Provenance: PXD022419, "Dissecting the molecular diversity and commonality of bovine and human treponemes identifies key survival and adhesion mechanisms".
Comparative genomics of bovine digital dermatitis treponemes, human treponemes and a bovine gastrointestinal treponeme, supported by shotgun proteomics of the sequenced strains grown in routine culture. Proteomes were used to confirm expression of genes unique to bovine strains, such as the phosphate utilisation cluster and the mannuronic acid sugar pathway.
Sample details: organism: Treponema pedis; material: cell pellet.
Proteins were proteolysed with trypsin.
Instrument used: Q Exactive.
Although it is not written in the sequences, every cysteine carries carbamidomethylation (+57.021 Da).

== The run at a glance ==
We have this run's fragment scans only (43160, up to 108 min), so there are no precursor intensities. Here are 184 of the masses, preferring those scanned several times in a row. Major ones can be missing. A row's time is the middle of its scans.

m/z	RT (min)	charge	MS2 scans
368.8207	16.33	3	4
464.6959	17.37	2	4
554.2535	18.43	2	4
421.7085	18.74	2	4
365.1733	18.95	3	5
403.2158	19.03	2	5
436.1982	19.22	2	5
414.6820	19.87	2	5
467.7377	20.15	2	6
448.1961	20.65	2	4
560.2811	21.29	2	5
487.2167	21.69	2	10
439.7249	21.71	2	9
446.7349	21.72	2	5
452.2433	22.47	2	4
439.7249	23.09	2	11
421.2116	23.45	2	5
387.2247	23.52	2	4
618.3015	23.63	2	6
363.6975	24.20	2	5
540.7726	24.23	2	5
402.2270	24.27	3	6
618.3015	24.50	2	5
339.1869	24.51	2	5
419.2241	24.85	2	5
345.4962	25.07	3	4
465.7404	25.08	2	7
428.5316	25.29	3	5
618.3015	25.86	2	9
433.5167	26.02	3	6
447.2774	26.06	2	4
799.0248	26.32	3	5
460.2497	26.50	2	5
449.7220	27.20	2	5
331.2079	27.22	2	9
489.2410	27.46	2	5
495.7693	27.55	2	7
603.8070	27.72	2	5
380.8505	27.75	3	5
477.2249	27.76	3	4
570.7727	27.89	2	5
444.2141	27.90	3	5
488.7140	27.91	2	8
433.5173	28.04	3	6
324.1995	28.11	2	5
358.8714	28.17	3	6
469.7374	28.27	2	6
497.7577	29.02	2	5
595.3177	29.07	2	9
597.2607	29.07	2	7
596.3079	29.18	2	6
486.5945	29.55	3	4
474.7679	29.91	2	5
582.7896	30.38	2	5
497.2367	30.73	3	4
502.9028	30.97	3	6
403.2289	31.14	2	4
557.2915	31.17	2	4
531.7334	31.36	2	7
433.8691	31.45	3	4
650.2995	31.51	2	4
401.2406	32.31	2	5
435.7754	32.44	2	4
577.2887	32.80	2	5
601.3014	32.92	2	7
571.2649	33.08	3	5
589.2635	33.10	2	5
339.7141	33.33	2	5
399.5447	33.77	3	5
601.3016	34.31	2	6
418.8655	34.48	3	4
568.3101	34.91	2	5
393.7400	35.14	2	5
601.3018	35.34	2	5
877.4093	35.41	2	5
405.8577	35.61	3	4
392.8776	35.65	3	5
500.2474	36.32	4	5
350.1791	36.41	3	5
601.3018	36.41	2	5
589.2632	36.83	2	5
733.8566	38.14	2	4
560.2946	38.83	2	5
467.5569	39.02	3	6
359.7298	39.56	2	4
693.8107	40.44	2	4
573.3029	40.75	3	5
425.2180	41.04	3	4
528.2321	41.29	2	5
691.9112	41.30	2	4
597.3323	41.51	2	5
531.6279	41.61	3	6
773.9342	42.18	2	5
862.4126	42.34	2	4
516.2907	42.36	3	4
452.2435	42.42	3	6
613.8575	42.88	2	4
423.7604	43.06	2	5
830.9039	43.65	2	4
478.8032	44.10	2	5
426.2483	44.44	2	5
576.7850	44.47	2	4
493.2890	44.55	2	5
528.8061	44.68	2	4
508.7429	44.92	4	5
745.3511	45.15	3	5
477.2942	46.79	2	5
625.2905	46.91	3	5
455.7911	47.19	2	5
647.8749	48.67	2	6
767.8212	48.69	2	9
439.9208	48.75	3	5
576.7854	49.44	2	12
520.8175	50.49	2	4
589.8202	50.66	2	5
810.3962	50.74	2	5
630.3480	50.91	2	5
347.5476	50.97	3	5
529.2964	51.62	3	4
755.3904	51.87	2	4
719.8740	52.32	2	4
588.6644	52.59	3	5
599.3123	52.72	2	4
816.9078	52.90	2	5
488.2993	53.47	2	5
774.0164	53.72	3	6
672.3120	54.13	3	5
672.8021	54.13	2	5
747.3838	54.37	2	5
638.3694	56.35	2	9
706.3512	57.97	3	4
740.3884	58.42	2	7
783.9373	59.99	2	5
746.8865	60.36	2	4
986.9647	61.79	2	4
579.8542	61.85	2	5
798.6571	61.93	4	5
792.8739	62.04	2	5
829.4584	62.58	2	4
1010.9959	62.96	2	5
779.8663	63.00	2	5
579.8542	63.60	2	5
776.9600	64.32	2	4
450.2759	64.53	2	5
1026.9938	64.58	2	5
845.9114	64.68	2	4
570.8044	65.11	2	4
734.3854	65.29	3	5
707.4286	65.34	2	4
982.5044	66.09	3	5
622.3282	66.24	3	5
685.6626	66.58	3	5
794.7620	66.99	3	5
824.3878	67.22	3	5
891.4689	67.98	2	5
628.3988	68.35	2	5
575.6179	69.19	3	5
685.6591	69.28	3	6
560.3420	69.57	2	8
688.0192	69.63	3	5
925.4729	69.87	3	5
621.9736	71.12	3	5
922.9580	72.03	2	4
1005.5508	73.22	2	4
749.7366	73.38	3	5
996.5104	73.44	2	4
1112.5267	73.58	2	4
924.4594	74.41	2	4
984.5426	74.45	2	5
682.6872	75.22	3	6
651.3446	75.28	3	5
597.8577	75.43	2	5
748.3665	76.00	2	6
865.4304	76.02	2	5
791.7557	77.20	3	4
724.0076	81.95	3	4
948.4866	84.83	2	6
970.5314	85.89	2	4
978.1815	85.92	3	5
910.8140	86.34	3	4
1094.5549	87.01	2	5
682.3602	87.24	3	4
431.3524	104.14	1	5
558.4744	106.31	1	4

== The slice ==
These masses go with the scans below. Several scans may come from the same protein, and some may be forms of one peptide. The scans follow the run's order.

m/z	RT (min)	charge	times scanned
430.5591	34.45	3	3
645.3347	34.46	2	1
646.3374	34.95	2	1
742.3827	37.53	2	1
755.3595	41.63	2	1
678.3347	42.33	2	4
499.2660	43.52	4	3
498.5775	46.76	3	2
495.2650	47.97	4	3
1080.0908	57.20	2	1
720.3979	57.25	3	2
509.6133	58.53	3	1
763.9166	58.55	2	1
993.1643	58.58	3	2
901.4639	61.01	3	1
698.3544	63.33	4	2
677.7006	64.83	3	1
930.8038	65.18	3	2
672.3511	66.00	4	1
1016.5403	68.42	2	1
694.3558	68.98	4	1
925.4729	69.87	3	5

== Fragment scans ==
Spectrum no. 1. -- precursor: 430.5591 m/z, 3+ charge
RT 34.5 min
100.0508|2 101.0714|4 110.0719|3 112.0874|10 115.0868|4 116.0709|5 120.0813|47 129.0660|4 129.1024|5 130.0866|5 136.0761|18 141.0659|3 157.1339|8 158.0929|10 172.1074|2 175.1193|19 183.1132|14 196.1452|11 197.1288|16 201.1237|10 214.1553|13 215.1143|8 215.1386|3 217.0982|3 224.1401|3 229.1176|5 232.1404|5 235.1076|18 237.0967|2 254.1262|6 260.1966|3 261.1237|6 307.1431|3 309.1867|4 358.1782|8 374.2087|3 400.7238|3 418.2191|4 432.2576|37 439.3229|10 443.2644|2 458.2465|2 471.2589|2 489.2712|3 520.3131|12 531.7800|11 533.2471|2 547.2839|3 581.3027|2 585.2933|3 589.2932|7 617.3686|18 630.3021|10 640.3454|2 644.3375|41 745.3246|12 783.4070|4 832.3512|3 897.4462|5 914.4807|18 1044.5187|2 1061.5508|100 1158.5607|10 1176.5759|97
Peaks accounted for: 175.1193 -> y1, 232.1404 -> y2, 432.2576 -> y4, 547.2839 -> y5, 644.3375 -> y6, 400.7238 -> y7^2+, 914.4807 -> y8, 1061.5508 -> y9, 1176.5759 -> y10, 229.1176 -> b2, 158.0929 -> y1-17, 215.1143 -> y2-17, 783.4070 -> y7-17, 1044.5187 -> y9-17, 1158.5607 -> y10-18, 358.1782 -> b3-18, 201.1237 -> a2, 418.2191 -> FNR internal, 533.2471 -> DFNR internal, 112.0874 -> immonium R-17, 120.0813 -> immonium F
Interpretation: LDFNRPDSIGR
P(correct): 0.99
Protein: Probable glycine dehydrogenase (decarboxylating) subunit 2 (gcvP2, S6A4C1, Treponema pedis)

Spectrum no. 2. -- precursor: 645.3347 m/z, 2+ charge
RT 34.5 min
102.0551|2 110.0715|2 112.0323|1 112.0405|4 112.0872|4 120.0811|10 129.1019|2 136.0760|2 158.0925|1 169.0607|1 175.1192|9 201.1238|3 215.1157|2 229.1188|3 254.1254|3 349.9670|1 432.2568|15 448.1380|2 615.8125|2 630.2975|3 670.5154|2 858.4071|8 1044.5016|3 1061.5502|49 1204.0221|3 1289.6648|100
Same neutral mass as scan 1, at another charge and at about the same time. The peaks in common include scan 1's b2, y1, y4 and y9.
Peaks accounted for: 175.1192 -> y1, 432.2568 -> y4, 1061.5502 -> y9, 229.1188 -> b2, 858.4071 -> b7, 158.0925 -> y1-17, 215.1157 -> y2-17, 201.1238 -> a2, 1289.6648 -> precursor, 112.0872 -> immonium R-17, 120.0811 -> immonium F
Interpretation: LDFNRPDSIGR
P(correct): 0.90
Protein: Probable glycine dehydrogenase (decarboxylating) subunit 2 (gcvP2, S6A4C1, Treponema pedis)

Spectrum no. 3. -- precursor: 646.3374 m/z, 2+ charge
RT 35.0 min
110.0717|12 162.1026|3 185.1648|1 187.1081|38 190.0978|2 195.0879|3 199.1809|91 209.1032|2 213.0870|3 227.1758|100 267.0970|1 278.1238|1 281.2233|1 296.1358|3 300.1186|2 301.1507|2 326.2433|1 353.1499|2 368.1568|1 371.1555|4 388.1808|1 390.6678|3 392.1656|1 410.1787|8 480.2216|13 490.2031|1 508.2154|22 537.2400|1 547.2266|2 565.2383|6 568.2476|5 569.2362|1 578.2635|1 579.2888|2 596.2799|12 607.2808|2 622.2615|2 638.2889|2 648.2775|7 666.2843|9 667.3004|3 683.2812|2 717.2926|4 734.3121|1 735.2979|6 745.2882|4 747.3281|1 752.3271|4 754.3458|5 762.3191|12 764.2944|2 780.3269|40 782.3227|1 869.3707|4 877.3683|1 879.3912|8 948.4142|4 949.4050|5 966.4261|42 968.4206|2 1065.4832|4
Peaks accounted for: 187.1081 -> y2, 301.1507 -> y3, 596.2799 -> y6, 754.3458 -> y8, 869.3707 -> y9, 966.4261 -> y10, 1065.4832 -> y11, 227.1758 -> b2, 326.2433 -> b3, 578.2635 -> y6-18, 948.4142 -> y10-18, 949.4050 -> y10-17, 199.1809 -> a2, 195.0879 -> HG internal, 209.1032 -> AH internal, 213.0870 -> PD internal, 278.1238 -> SAH-18 internal, 296.1358 -> SAH internal, 300.1186 -> PDS internal, 371.1555 -> PDSA internal, 410.1787 -> HGTN internal, 508.2154 -> PDSAH internal, 565.2383 -> PDSAHG internal, 110.0717 -> immonium H
Interpretation: ILVPDSAHGTNPA
P(correct): 0.99
Protein: Probable glycine dehydrogenase (decarboxylating) subunit 2 (gcvP2, S6A4C1, Treponema pedis)

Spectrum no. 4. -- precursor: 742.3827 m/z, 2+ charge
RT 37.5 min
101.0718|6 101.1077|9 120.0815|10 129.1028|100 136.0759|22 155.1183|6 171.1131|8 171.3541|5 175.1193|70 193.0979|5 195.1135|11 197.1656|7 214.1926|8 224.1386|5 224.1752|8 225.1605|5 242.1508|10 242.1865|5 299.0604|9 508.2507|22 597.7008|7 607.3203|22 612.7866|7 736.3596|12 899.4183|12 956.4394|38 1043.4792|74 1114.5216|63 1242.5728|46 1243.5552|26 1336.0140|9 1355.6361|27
Peaks accounted for: 175.1193 -> y1, 508.2507 -> y4, 607.3203 -> y5, 736.3596 -> y6, 899.4183 -> y7, 956.4394 -> y8, 1043.4792 -> y9, 1114.5216 -> y10, 1242.5728 -> y11, 1355.6361 -> y12, 242.1865 -> b2, 612.7866 -> y11-18^2+, 224.1752 -> b2-18, 225.1605 -> b2-17, 101.1077 -> a1, 214.1926 -> a2, 171.1131 -> VA internal, 242.1508 -> LQ internal, 101.0718 -> immonium Q, 120.0815 -> immonium F, 136.0759 -> immonium Y
Interpretation: KLQASGYEVAFDR
P(correct): 0.99
Protein: Probable glycine dehydrogenase (decarboxylating) subunit 2 (gcvP2, S6A4C1, Treponema pedis)

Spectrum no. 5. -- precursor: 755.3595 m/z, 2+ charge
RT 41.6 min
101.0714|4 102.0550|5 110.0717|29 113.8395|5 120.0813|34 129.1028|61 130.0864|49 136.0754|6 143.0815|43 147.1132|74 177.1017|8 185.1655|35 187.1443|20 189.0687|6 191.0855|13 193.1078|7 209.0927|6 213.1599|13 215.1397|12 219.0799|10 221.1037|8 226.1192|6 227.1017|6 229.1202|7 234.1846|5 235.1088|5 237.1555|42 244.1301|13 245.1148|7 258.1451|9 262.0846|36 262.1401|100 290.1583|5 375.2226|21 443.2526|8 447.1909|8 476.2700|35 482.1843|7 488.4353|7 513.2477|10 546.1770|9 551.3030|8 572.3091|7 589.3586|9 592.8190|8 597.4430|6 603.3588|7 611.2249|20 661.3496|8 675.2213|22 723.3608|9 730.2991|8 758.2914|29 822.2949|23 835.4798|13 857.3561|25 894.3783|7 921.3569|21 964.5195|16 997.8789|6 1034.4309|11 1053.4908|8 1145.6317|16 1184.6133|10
Peaks accounted for: 147.1132 -> y1, 262.1401 -> y2, 375.2226 -> y3, 476.2700 -> y4, 589.3586 -> y5, 835.4798 -> y7, 964.5195 -> y8, 551.3030 -> y9^2+, 262.0846 -> b2, 546.1770 -> b4, 675.2213 -> b5, 822.2949 -> b6, 921.3569 -> b7, 1034.4309 -> b8, 129.1028 -> y1-18, 130.0864 -> y1-17, 244.1301 -> y2-18, 245.1148 -> y2-17, 611.2249 -> b5-64, 758.2914 -> b6-64, 857.3561 -> b7-64, 723.3608 -> precursor-64^2+, 185.1655 -> VL-28 internal, 187.1443 -> LT-28 internal, 213.1599 -> VL internal, 215.1397 -> LT internal, 513.2477 -> HEFV internal, 102.0550 -> immonium E, 110.0717 -> immonium H, 120.0813 -> immonium F
Interpretation: TCM(+15.99)HEFVLTLDK
P(correct): 0.99
Protein: Probable glycine dehydrogenase (decarboxylating) subunit 2 (gcvP2, S6A4C1, Treponema pedis)

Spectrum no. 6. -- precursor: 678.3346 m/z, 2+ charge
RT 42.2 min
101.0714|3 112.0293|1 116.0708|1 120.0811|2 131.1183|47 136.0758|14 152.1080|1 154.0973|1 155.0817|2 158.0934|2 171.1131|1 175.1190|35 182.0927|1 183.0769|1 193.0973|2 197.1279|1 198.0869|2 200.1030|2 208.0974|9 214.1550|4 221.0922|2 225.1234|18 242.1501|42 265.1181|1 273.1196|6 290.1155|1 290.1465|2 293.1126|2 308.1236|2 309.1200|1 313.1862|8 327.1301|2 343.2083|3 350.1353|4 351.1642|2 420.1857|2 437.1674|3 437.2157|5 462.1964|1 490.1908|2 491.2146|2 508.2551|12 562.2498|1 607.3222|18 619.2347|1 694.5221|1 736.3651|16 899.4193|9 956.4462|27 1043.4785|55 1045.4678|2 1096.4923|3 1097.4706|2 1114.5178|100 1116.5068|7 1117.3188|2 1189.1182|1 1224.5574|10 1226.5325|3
Against scan 4, this peptide measures about 128.10 Da lighter. Recurring here: that scan's y1, y4, y5, y6, y7, y8, y9 and y10.
Peaks accounted for: 175.1190 -> y1, 290.1465 -> y2, 437.2157 -> y3, 508.2551 -> y4, 607.3222 -> y5, 736.3651 -> y6, 899.4193 -> y7, 956.4462 -> y8, 1043.4785 -> y9, 1114.5178 -> y10, 242.1501 -> b2, 313.1862 -> b3, 158.0934 -> y1-17, 273.1196 -> y2-17, 420.1857 -> y3-17, 1096.4923 -> y10-18, 1224.5574 -> y11-18, 225.1234 -> b2-17, 214.1550 -> a2, 171.1131 -> VA internal, 193.0973 -> GY-28 internal, 200.1030 -> QA internal, 221.0922 -> GY internal, 265.1181 -> YE-28 internal, 290.1155 -> SGY-18 internal, 293.1126 -> YE internal, 308.1236 -> SGY internal, 350.1353 -> GYE internal, 437.1674 -> SGYE internal, 101.0714 -> immonium Q, 120.0811 -> immonium F, 136.0758 -> immonium Y
Interpretation: LQASGYEVAFDR
P(correct): 0.99
Protein: Probable glycine dehydrogenase (decarboxylating) subunit 2 (gcvP2, S6A4C1, Treponema pedis)

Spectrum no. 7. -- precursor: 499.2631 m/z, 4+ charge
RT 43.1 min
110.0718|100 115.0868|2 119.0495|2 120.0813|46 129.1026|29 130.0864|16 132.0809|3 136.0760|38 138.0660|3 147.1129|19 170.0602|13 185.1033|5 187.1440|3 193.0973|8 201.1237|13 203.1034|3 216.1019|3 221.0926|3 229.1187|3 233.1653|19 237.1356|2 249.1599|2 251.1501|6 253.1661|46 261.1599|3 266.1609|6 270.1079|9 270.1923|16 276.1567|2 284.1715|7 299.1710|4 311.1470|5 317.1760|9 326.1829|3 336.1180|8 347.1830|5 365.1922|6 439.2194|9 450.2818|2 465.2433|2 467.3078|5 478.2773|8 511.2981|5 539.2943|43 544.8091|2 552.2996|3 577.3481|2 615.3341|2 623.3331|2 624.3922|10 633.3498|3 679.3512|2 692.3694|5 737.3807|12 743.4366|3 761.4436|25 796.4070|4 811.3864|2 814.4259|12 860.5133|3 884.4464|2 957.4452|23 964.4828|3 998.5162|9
Peaks accounted for: 147.1129 -> y1, 284.1715 -> y2, 511.2981 -> y4, 761.4436 -> y6, 860.5133 -> y7, 544.8091 -> y9^2+, 270.1923 -> b2, 539.2943 -> b5, 129.1026 -> y1-18, 130.0864 -> y1-17, 266.1609 -> y2-18, 253.1661 -> b2-17, 679.3512 -> b7-64, 957.4452 -> b9-64, 193.0973 -> GY-28 internal, 201.1237 -> DI-28 internal, 221.0926 -> GY internal, 229.1187 -> DI internal, 237.1356 -> VH internal, 251.1501 -> HL internal, 270.1079 -> PGD internal, 336.1180 -> GYD internal, 365.1922 -> HLN internal, 465.2433 -> DIVH internal, 478.2773 -> HLNL internal, 110.0718 -> immonium H, 136.0760 -> immonium Y
Interpretation: LRPGDM(+15.99)GYDIVHLNLHK
P(correct): 0.99
Protein: Probable glycine dehydrogenase (decarboxylating) subunit 2 (gcvP2, S6A4C1, Treponema pedis)

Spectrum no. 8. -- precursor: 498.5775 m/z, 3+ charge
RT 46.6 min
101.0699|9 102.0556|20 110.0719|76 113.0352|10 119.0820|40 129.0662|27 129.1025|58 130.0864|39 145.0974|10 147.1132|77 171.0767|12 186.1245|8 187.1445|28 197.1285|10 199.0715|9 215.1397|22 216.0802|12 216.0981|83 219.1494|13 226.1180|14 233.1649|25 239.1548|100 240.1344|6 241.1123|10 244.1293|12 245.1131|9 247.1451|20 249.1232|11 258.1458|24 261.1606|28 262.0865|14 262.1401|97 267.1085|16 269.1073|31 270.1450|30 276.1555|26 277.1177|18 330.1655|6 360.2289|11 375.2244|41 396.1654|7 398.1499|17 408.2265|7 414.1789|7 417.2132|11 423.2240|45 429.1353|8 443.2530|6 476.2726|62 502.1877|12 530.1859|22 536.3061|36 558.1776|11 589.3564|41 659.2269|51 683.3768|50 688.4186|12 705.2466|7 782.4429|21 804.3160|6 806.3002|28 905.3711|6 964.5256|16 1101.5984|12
Compared with scan 5, the neutral mass is about 15.99 Da lighter. Recurring here: that scan's b2, y1, y2, y3, y4, y5 and y8. Moved by the same mass: that scan's b4 to 530.1859, b5 to 659.2269, b6 to 806.3002, b7 to 905.3711.
Peaks accounted for: 147.1132 -> y1, 262.1401 -> y2, 375.2244 -> y3, 476.2726 -> y4, 589.3564 -> y5, 688.4186 -> y6, 964.5256 -> y8, 1101.5984 -> y9, 262.0865 -> b2, 530.1859 -> b4, 659.2269 -> b5, 806.3002 -> b6, 905.3711 -> b7, 129.1025 -> y1-18, 130.0864 -> y1-17, 244.1293 -> y2-18, 245.1131 -> y2-17, 502.1877 -> a4, 330.1655 -> TLD internal, 360.2289 -> FVL internal, 396.1654 -> HEF-18 internal, 398.1499 -> MHE internal, 414.1789 -> HEF internal, 429.1353 -> CMH internal, 443.2530 -> LTLD internal, 558.1776 -> CMHE internal, 102.0556 -> immonium E, 110.0719 -> immonium H
Interpretation: TCMHEFVLTLDK
P(correct): 0.99
Protein: Probable glycine dehydrogenase (decarboxylating) subunit 2 (gcvP2, S6A4C1, Treponema pedis)
Likely co-fragmented peptide: TNVFLFEK (2+, m/z 499.27): 216.0981 -> b2, 276.1555 -> y2, 423.2240 -> y3, 536.3061 -> y4, 683.3768 -> y5, 782.4429 -> y6

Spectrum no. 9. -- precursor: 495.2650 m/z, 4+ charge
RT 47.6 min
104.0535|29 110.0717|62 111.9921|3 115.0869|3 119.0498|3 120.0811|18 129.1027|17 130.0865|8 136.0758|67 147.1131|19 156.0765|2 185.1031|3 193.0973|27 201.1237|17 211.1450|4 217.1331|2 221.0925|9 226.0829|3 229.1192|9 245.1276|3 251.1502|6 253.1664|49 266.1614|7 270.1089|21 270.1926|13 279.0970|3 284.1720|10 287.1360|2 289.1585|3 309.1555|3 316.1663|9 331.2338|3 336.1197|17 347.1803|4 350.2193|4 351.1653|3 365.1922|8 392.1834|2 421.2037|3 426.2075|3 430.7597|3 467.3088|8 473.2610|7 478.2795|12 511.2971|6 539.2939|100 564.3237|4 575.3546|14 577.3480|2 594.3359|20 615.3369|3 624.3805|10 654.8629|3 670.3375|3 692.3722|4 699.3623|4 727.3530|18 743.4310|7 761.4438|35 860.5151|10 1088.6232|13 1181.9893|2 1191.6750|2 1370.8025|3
Against scan 7, this peptide measures about 15.99 Da lighter. The peaks in common include scan 7's b2, b5, y1, y2, y4, y6 and y7.
Peaks accounted for: 147.1131 -> y1, 284.1720 -> y2, 511.2971 -> y4, 624.3805 -> y5, 761.4438 -> y6, 860.5151 -> y7, 430.7597 -> y7^2+, 1088.6232 -> y9, 654.8629 -> y11^2+, 270.1926 -> b2, 539.2939 -> b5, 670.3375 -> b6, 727.3530 -> b7, 129.1027 -> y1-18, 130.0865 -> y1-17, 266.1614 -> y2-18, 253.1664 -> b2-17, 350.2193 -> b3-17, 699.3623 -> a7, 193.0973 -> GY-28 internal, 201.1237 -> DI-28 internal, 221.0925 -> GY internal, 229.1192 -> DI internal, 251.1502 -> HL internal, 270.1089 -> PGD internal, 279.0970 -> YD internal, 336.1197 -> GYD internal, 365.1922 -> HLN internal, 392.1834 -> YDI internal, 426.2075 -> RPGD internal, 478.2795 -> HLNL internal, 104.0535 -> immonium M, 110.0717 -> immonium H, 136.0758 -> immonium Y
Interpretation: LRPGDMGYDIVHLNLHK
P(correct): 0.99
Protein: Probable glycine dehydrogenase (decarboxylating) subunit 2 (gcvP2, S6A4C1, Treponema pedis)

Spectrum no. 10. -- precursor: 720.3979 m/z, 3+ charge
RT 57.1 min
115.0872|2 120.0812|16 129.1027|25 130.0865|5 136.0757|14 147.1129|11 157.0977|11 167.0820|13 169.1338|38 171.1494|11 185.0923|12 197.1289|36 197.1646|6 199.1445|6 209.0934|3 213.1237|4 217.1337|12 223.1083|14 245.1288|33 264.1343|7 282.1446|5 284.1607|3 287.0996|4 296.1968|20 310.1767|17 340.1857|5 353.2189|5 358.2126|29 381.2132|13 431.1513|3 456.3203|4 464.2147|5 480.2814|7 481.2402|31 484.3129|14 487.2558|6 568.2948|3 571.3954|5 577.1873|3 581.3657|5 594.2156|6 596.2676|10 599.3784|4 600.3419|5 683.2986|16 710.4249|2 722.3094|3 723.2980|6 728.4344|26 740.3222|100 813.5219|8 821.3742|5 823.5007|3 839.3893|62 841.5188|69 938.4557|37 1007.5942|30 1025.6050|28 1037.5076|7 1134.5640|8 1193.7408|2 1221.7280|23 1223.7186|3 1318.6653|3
Peaks accounted for: 147.1129 -> y1, 310.1767 -> y2, 481.2402 -> y4, 596.2676 -> y5, 683.2986 -> y6, 740.3222 -> y7, 839.3893 -> y8, 938.4557 -> y9, 1318.6653 -> y13, 484.3129 -> b4, 581.3657 -> b5, 728.4344 -> b6, 841.5188 -> b7, 1025.6050 -> b9, 1221.7280 -> b11, 129.1027 -> y1-18, 130.0865 -> y1-17, 464.2147 -> y4-17, 722.3094 -> y7-18, 723.2980 -> y7-17, 821.3742 -> y8-18, 169.1338 -> b3-18^2+, 823.5007 -> b7-18, 1007.5942 -> b9-18, 456.3203 -> a4, 813.5219 -> a7, 157.0977 -> VG internal, 167.0820 -> PS-18 internal, 171.1494 -> VV-28 internal, 185.0923 -> PS internal, 197.1289 -> PV internal, 199.1445 -> VV internal, 217.1337 -> PF-28 internal, 245.1288 -> PF internal, 264.1343 -> PSP-18 internal, 282.1446 -> PSP internal, 284.1607 -> SPV internal, 287.0996 -> DGN internal, 296.1968 -> PVV internal, 340.1857 -> LEP internal, 358.2126 -> PFL internal, 381.2132 -> PSPV internal, 480.2814 -> PSPVV internal, 487.2558 -> LEPF internal, 120.0812 -> immonium F, 136.0757 -> immonium Y
Interpretation: KILEPFLPSPVVVGSDGNYK
P(correct): 0.99
Protein: Probable glycine dehydrogenase (decarboxylating) subunit 2 (gcvP2, S6A4C1, Treponema pedis)

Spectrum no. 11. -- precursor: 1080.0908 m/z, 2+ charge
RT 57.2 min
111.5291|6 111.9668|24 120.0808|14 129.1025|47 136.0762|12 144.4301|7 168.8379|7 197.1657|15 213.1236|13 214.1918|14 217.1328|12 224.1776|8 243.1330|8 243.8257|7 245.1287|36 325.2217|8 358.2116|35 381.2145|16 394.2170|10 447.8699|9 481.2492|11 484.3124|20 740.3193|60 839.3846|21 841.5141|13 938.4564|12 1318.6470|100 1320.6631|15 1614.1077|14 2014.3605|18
Same neutral mass as scan 10, at another charge and at about the same time. The peaks in common include that scan's b4, b7, y7, y8, y9 and y13.
Peaks accounted for: 740.3193 -> y7, 839.3846 -> y8, 938.4564 -> y9, 1318.6470 -> y13, 484.3124 -> b4, 841.5141 -> b7, 129.1025 -> y1-18, 224.1776 -> b2-18, 214.1918 -> a2, 217.1328 -> PF-28 internal, 243.1330 -> LE internal, 245.1287 -> PF internal, 358.2116 -> PFL internal, 381.2145 -> PSPV internal, 120.0808 -> immonium F, 136.0762 -> immonium Y
Interpretation: KILEPFLPSPVVVGSDGNYK
P(correct): 0.90
Protein: Probable glycine dehydrogenase (decarboxylating) subunit 2 (gcvP2, S6A4C1, Treponema pedis)

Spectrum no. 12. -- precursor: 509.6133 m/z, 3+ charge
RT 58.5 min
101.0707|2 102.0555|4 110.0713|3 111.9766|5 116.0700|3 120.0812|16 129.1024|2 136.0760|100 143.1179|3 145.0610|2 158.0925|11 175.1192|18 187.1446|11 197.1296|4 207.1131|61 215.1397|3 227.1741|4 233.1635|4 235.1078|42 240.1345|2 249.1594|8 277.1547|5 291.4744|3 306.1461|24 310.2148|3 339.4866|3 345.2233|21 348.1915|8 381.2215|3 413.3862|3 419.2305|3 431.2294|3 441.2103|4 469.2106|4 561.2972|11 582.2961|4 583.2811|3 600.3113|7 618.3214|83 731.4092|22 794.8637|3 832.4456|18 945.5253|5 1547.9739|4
Peaks accounted for: 175.1192 -> y1, 345.2233 -> y3, 561.2972 -> y5, 618.3214 -> y6, 731.4092 -> y7, 832.4456 -> y8, 945.5253 -> y9, 235.1078 -> b2, 306.1461 -> b3, 469.2106 -> b4, 582.2961 -> b5, 158.0925 -> y1-17, 600.3113 -> y6-18, 207.1131 -> a2, 441.2103 -> a4, 145.0610 -> GS internal, 187.1446 -> LT-28 internal, 197.1296 -> LT-18 internal, 215.1397 -> LT internal, 227.1741 -> IL internal, 249.1594 -> YI-28 internal, 277.1547 -> YI internal, 348.1915 -> AYI internal, 102.0555 -> immonium E, 136.0760 -> immonium Y
Interpretation: AYAYILTLGSEGIR
P(correct): 0.99
Protein: Probable glycine dehydrogenase (decarboxylating) subunit 2 (gcvP2, S6A4C1, Treponema pedis)

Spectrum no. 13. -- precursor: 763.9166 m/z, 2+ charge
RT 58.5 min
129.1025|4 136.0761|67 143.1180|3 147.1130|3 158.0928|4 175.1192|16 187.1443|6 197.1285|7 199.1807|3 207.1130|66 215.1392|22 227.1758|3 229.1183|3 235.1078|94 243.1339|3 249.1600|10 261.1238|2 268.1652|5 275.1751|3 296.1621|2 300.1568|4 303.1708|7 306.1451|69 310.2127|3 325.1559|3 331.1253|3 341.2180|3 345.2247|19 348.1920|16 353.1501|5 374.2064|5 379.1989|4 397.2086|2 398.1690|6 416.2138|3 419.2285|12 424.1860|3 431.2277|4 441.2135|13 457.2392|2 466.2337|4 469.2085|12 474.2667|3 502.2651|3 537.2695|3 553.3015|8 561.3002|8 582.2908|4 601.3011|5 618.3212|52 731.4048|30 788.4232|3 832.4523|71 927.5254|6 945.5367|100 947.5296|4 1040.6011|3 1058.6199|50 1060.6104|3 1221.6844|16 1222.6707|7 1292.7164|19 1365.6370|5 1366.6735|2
The same neutral mass as scan 12, in a different charge state and at about the same time. Shared peaks include scan 12's b5, y1, y3, y5, y6, y7, y8 and y9.
Peaks accounted for: 175.1192 -> y1, 345.2247 -> y3, 474.2667 -> y4, 561.3002 -> y5, 618.3212 -> y6, 731.4048 -> y7, 832.4523 -> y8, 945.5367 -> y9, 1058.6199 -> y10, 1221.6844 -> y11, 1292.7164 -> y12, 235.1078 -> b2, 306.1451 -> b3, 469.2085 -> b4, 582.2908 -> b5, 158.0928 -> y1-17, 457.2392 -> y4-17, 927.5254 -> y9-18, 1040.6011 -> y10-18, 207.1130 -> a2, 441.2135 -> a4, 187.1443 -> LT-28 internal, 197.1285 -> LT-18 internal, 199.1807 -> IL-28 internal, 215.1392 -> LT internal, 227.1758 -> IL internal, 300.1568 -> EGI internal, 331.1253 -> GSEG internal, 348.1920 -> AYI internal, 398.1690 -> YAY internal, 136.0761 -> immonium Y
Interpretation: AYAYILTLGSEGIR
P(correct): 0.99
Protein: Probable glycine dehydrogenase (decarboxylating) subunit 2 (gcvP2, S6A4C1, Treponema pedis)

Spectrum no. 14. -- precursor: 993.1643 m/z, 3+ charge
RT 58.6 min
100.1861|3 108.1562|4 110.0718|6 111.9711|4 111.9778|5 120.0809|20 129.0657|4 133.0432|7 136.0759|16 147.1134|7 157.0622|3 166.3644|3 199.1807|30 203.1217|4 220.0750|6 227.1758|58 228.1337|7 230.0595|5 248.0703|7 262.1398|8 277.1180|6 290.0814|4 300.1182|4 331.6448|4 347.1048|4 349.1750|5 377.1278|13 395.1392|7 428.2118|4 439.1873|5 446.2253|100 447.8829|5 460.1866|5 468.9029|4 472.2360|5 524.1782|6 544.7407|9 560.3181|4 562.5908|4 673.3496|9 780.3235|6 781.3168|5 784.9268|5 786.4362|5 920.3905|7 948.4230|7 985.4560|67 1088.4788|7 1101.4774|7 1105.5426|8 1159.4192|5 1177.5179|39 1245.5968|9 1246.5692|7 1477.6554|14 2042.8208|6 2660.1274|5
Peaks accounted for: 147.1134 -> y1, 262.1398 -> y2, 349.1750 -> y3, 446.2253 -> y4, 673.3496 -> y6, 786.4362 -> y7, 1245.5968 -> y11, 227.1758 -> b2, 1105.5426 -> b11, 428.2118 -> y4-18, 985.4560 -> y19-17^2+, 199.1807 -> a2, 228.1337 -> IN internal, 290.0814 -> CE internal, 300.1182 -> PDS internal, 347.1048 -> GCE internal, 460.1866 -> GCEI internal, 110.0718 -> immonium H, 133.0432 -> immonium C(cam)
Interpretation: ILVPDSAHGTNPASAAMVGCEIINIPSDK
P(correct): 0.90
Protein: Probable glycine dehydrogenase (decarboxylating) subunit 2 (gcvP2, S6A4C1, Treponema pedis)

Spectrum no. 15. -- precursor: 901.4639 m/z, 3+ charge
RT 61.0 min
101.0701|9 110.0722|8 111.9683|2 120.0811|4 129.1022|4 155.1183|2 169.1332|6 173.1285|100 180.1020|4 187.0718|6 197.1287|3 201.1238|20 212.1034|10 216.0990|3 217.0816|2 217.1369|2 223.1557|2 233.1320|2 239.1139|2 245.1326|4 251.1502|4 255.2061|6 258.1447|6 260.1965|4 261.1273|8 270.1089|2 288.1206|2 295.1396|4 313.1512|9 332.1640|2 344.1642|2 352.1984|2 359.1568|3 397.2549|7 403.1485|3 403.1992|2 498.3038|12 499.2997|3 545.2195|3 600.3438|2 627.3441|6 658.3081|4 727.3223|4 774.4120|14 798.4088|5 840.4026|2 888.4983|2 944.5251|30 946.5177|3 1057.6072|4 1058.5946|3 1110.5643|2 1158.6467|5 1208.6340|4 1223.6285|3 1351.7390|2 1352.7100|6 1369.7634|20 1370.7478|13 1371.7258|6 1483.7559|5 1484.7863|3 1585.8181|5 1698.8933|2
Peaks accounted for: 260.1965 -> y2, 397.2549 -> y3, 498.3038 -> y4, 627.3441 -> y5, 774.4120 -> y6, 944.5251 -> y8, 1057.6072 -> y9, 1158.6467 -> y10, 1369.7634 -> y12, 201.1238 -> b2, 258.1447 -> b3, 129.1022 -> y1-18, 1351.7390 -> y12-18, 1352.7100 -> y12-17, 727.3223 -> b8-18, 840.4026 -> b9-18, 173.1285 -> a2, 187.0718 -> GE internal, 212.1034 -> NP internal, 216.0990 -> TN internal, 217.0816 -> DT internal, 223.1557 -> HI-28 internal, 233.1320 -> LM(+15.99)-28 internal, 239.1139 -> TH internal, 251.1502 -> HI internal, 261.1273 -> LM(+15.99) internal, 270.1089 -> DTA-18 internal, 288.1206 -> DTA internal, 295.1396 -> TNP-18 internal, 313.1512 -> TNP internal, 332.1640 -> ALM(+15.99) internal, 352.1984 -> THI internal, 359.1568 -> DTAA internal, 403.1485 -> GEDT internal, 403.1992 -> AALM(+15.99) internal, 110.0722 -> immonium H, 120.0811 -> immonium F
Interpretation: TVGEDTAALM(+15.99)LTNPNTLGLFETHIK
P(correct): 0.90
Protein: Probable glycine dehydrogenase (decarboxylating) subunit 2 (gcvP2, S6A4C1, Treponema pedis)

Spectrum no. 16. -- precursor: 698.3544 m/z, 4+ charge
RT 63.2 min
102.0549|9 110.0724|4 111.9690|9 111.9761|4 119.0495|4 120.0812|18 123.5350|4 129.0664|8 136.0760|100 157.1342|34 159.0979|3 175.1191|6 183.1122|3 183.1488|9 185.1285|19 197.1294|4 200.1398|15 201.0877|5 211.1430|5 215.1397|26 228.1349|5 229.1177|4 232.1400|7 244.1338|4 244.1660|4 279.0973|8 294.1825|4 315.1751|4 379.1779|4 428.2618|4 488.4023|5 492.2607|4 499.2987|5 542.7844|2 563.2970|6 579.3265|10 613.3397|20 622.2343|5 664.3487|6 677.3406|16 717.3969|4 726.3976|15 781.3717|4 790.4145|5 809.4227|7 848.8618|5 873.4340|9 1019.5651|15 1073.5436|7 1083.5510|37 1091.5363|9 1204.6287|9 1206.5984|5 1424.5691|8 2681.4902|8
Peaks accounted for: 175.1191 -> y1, 232.1400 -> y2, 379.1779 -> y3, 492.2607 -> y4, 563.2970 -> y5, 677.3406 -> y6, 790.4145 -> y7, 1091.5363 -> b11, 1204.6287 -> b12, 1206.5984 -> b23^2+, 315.1751 -> y3-64, 428.2618 -> y4-64, 499.2987 -> y5-64, 613.3397 -> y6-64, 1083.5510 -> y11-64, 1073.5436 -> b11-18, 102.0549 -> a1, 215.1397 -> a2, 228.1349 -> GGL internal, 110.0724 -> immonium H, 136.0760 -> immonium Y
Interpretation: EIAD(+14.02)IVHNAGGLLYYDGANLNAIM(+15.99)GR
P(correct): 0.25
Other contenders: E(+14.02)IADIVHNAGGLLYYDGANLNAIM(+15.99)GR [0.15]; something unlisted [0.60]
Protein: Probable glycine dehydrogenase (decarboxylating) subunit 2 (gcvP2, S6A4C1, Treponema pedis), if the peptide is right

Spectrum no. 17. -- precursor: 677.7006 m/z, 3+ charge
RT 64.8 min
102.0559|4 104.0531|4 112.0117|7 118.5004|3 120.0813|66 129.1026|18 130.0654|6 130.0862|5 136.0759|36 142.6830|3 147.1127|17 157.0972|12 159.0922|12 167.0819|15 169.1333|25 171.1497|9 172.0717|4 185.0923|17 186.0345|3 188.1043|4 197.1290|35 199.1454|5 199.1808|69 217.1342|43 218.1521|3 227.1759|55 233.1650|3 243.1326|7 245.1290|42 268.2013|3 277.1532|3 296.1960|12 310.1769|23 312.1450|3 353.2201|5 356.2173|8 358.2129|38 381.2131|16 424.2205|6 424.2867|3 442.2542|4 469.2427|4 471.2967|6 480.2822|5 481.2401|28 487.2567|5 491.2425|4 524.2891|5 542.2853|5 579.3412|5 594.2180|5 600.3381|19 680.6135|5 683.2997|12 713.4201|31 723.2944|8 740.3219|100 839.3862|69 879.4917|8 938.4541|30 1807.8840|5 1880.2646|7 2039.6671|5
Compared with scan 11, the neutral mass is about 128.09 Da lighter. The peaks in common include that scan's y7, y8 and y9. Shifted by that mass: that scan's b4 to 356.2173 (b3 here), b7 to 713.4201 (b6 here).
Peaks accounted for: 147.1127 -> y1, 310.1769 -> y2, 424.2205 -> y3, 481.2401 -> y4, 683.2997 -> y6, 740.3219 -> y7, 839.3862 -> y8, 938.4541 -> y9, 227.1759 -> b2, 356.2173 -> b3, 600.3381 -> b5, 713.4201 -> b6, 129.1026 -> y1-18, 130.0862 -> y1-17, 723.2944 -> y7-17, 879.4917 -> b8-18, 199.1808 -> a2, 157.0972 -> VG internal, 167.0819 -> PS-18 internal, 169.1333 -> PV-28 internal, 171.1497 -> VV-28 internal, 172.0717 -> GN internal, 185.0923 -> PS internal, 197.1290 -> PV internal, 199.1454 -> VV internal, 217.1342 -> PF-28 internal, 243.1326 -> LE internal, 245.1290 -> PF internal, 296.1960 -> PVV internal, 358.2129 -> PFL internal, 381.2131 -> PSPV internal, 480.2822 -> PSPVV internal, 487.2567 -> LEPF internal, 102.0559 -> immonium E, 120.0813 -> immonium F, 136.0759 -> immonium Y
Interpretation: ILEPFLPSPVVVGSDGNYK
P(correct): 0.99
Protein: Probable glycine dehydrogenase (decarboxylating) subunit 2 (gcvP2, S6A4C1, Treponema pedis)

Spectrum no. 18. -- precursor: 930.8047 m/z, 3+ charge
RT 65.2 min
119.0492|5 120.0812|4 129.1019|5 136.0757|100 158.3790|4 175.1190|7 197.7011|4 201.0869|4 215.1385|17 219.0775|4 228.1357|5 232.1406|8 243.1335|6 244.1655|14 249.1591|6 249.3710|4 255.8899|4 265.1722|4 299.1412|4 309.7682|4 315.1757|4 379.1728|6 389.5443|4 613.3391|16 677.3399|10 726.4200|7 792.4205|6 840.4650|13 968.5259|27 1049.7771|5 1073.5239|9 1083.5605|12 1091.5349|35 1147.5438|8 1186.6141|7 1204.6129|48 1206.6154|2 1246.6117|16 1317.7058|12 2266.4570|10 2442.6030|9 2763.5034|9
Peaks accounted for: no assignments
Interpretation: no peptide assigned

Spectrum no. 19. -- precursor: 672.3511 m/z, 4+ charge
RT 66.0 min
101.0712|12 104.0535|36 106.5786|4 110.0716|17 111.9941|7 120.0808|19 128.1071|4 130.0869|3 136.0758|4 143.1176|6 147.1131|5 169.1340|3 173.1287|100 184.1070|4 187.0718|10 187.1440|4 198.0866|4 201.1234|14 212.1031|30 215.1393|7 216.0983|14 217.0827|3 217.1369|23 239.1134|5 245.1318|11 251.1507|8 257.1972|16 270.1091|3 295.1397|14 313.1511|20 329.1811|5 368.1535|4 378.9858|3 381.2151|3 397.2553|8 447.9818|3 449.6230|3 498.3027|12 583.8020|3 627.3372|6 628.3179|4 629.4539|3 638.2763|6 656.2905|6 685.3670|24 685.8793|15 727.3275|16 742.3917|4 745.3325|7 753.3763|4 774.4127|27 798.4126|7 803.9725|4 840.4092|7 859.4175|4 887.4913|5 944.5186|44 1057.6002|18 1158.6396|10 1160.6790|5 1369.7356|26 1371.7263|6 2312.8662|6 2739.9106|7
Relative to scan 15, the neutral mass is about 15.99 Da lighter. Recurring here: that scan's y3, y4, y5, y6, y8, y9, y10 and y12.
Peaks accounted for: 147.1131 -> y1, 397.2553 -> y3, 498.3027 -> y4, 627.3372 -> y5, 774.4127 -> y6, 887.4913 -> y7, 944.5186 -> y8, 1057.6002 -> y9, 1158.6396 -> y10, 1369.7356 -> y12, 685.3670 -> y12^2+, 742.3917 -> y13^2+, 201.1234 -> b2, 745.3325 -> b8, 130.0869 -> y1-17, 656.2905 -> b7-18, 727.3275 -> b8-18, 840.4092 -> b9-18, 173.1287 -> a2, 184.1070 -> NP-28 internal, 187.0718 -> GE internal, 187.1440 -> LT-28 internal, 198.0866 -> TN-18 internal, 212.1031 -> NP internal, 215.1393 -> LT internal, 216.0983 -> TN internal, 217.0827 -> DT internal, 217.1369 -> LM-28 internal, 239.1134 -> TH internal, 245.1318 -> LM internal, 251.1507 -> HI internal, 295.1397 -> TNP-18 internal, 313.1511 -> TNP internal, 329.1811 -> LTN internal, 368.1535 -> ETH internal, 104.0535 -> immonium M, 110.0716 -> immonium H, 120.0808 -> immonium F
Interpretation: TVGEDTAALMLTNPNTLGLFETHIK
P(correct): 0.99
Protein: Probable glycine dehydrogenase (decarboxylating) subunit 2 (gcvP2, S6A4C1, Treponema pedis)

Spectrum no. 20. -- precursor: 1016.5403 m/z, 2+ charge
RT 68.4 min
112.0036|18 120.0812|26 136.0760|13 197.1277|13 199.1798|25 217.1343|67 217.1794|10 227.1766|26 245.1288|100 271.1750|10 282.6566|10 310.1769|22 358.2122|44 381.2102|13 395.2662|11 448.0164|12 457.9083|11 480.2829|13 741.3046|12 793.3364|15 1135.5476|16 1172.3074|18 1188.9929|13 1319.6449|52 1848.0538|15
Relative to scan 17, the neutral mass is about 0.99 Da heavier. Shared peaks include scan 17's b2 and y2. Moved by the same mass: that scan's y7 to 741.3046.
Peaks accounted for: 310.1769 -> y2, 741.3046 -> y7, 1135.5476 -> y11, 1319.6449 -> y13, 227.1766 -> b2, 199.1798 -> a2, 358.2122 -> PFL internal, 381.2102 -> PSPV internal, 395.2662 -> PVVV internal, 480.2829 -> PSPVV internal, 120.0812 -> immonium F, 136.0760 -> immonium Y
Interpretation: ILEPFLPSPVVVGSDGN(+0.98)YK
P(correct): 0.85
Other contenders: something unlisted [0.15]
Protein: Probable glycine dehydrogenase (decarboxylating) subunit 2 (gcvP2, S6A4C1, Treponema pedis)

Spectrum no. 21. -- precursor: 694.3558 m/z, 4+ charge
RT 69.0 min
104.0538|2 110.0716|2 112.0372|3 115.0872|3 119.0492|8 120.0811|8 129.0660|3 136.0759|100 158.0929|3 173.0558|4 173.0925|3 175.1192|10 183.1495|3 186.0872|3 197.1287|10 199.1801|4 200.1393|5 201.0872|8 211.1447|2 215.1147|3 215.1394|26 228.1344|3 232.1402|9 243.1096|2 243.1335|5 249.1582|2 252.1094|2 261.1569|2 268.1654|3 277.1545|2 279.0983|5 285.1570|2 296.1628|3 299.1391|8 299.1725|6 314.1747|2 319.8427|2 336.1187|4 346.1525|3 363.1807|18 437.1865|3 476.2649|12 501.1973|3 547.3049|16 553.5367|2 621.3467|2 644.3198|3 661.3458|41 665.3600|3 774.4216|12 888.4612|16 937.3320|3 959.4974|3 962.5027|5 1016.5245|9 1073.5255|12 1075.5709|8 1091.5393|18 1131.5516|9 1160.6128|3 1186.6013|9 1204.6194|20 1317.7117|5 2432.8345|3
Peaks accounted for: no assignments
Interpretation: not identified

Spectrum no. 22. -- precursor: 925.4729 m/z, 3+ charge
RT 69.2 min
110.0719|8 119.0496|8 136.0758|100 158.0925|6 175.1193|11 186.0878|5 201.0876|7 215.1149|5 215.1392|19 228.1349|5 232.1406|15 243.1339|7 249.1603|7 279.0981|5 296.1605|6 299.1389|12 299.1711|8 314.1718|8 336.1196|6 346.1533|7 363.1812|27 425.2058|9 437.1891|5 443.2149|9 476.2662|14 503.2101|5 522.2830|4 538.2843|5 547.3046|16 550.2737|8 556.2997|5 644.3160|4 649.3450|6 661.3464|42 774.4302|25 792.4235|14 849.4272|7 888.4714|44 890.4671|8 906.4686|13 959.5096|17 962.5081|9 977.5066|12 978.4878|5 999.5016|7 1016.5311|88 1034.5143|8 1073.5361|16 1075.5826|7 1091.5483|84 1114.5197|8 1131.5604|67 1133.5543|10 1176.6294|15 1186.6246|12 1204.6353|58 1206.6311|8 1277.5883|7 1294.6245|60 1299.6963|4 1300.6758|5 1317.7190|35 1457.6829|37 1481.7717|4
Peaks accounted for: no assignments
Interpretation: unassigned

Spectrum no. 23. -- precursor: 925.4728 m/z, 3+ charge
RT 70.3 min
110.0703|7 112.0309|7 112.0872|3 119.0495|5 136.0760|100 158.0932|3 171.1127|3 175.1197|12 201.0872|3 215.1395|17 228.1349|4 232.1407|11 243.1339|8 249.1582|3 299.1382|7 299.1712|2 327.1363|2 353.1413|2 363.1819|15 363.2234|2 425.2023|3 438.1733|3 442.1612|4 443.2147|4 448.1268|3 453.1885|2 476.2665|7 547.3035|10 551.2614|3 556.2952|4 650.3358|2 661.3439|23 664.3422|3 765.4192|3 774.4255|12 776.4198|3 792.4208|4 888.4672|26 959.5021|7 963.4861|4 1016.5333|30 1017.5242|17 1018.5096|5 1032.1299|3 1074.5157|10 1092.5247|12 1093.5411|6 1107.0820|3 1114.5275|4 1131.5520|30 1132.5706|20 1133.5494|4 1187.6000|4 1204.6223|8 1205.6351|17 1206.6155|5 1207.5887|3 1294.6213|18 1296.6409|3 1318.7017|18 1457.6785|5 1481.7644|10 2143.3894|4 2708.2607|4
Peaks accounted for: no assignments
Interpretation: none found

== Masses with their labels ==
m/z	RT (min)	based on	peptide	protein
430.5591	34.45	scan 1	LDFNRPDSIGR	gcvP2
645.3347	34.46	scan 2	LDFNRPDSIGR	gcvP2
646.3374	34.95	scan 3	ILVPDSAHGTNPA	gcvP2
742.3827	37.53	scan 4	KLQASGYEVAFDR	gcvP2
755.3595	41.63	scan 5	TCM(+15.99)HEFVLTLDK	gcvP2
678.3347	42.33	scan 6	LQASGYEVAFDR	gcvP2
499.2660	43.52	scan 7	LRPGDM(+15.99)GYDIVHLNLHK	gcvP2
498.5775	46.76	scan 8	TCMHEFVLTLDK	gcvP2
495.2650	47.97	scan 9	LRPGDMGYDIVHLNLHK	gcvP2
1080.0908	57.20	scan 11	KILEPFLPSPVVVGSDGNYK	gcvP2
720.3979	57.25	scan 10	KILEPFLPSPVVVGSDGNYK	gcvP2
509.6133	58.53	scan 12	AYAYILTLGSEGIR	gcvP2
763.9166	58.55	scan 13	AYAYILTLGSEGIR	gcvP2
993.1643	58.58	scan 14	ILVPDSAHGTNPASAAMVGCEIINIPSDK	gcvP2
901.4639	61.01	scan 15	TVGEDTAALM(+15.99)LTNPNTLGLFETHIK	gcvP2
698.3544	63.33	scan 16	EIAD(+14.02)IVHNAGGLLYYDGANLNAIM(+15.99)GR (only a guess)	gcvP2, if the peptide is right
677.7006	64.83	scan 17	ILEPFLPSPVVVGSDGNYK	gcvP2
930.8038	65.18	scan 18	no label	-
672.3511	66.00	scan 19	TVGEDTAALMLTNPNTLGLFETHIK	gcvP2
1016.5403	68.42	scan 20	ILEPFLPSPVVVGSDGN(+0.98)YK	gcvP2
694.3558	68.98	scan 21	no label	-
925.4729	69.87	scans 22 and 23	no label	-

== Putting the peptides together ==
- Scans 1, 2, 3, 4, 5, 6, 7, 8, 9, 10, 11, 12, 13, 14, 15, 17, 19 and 20: 11 peptides of Probable glycine dehydrogenase (decarboxylating) subunit 2 (gcvP2, S6A4C1, Treponema pedis). These scans cover residues 157-185, 197-221, 248-264, 284-314, 328-341 and 357-381 of its 483 residues. Scan 16 may belong here too.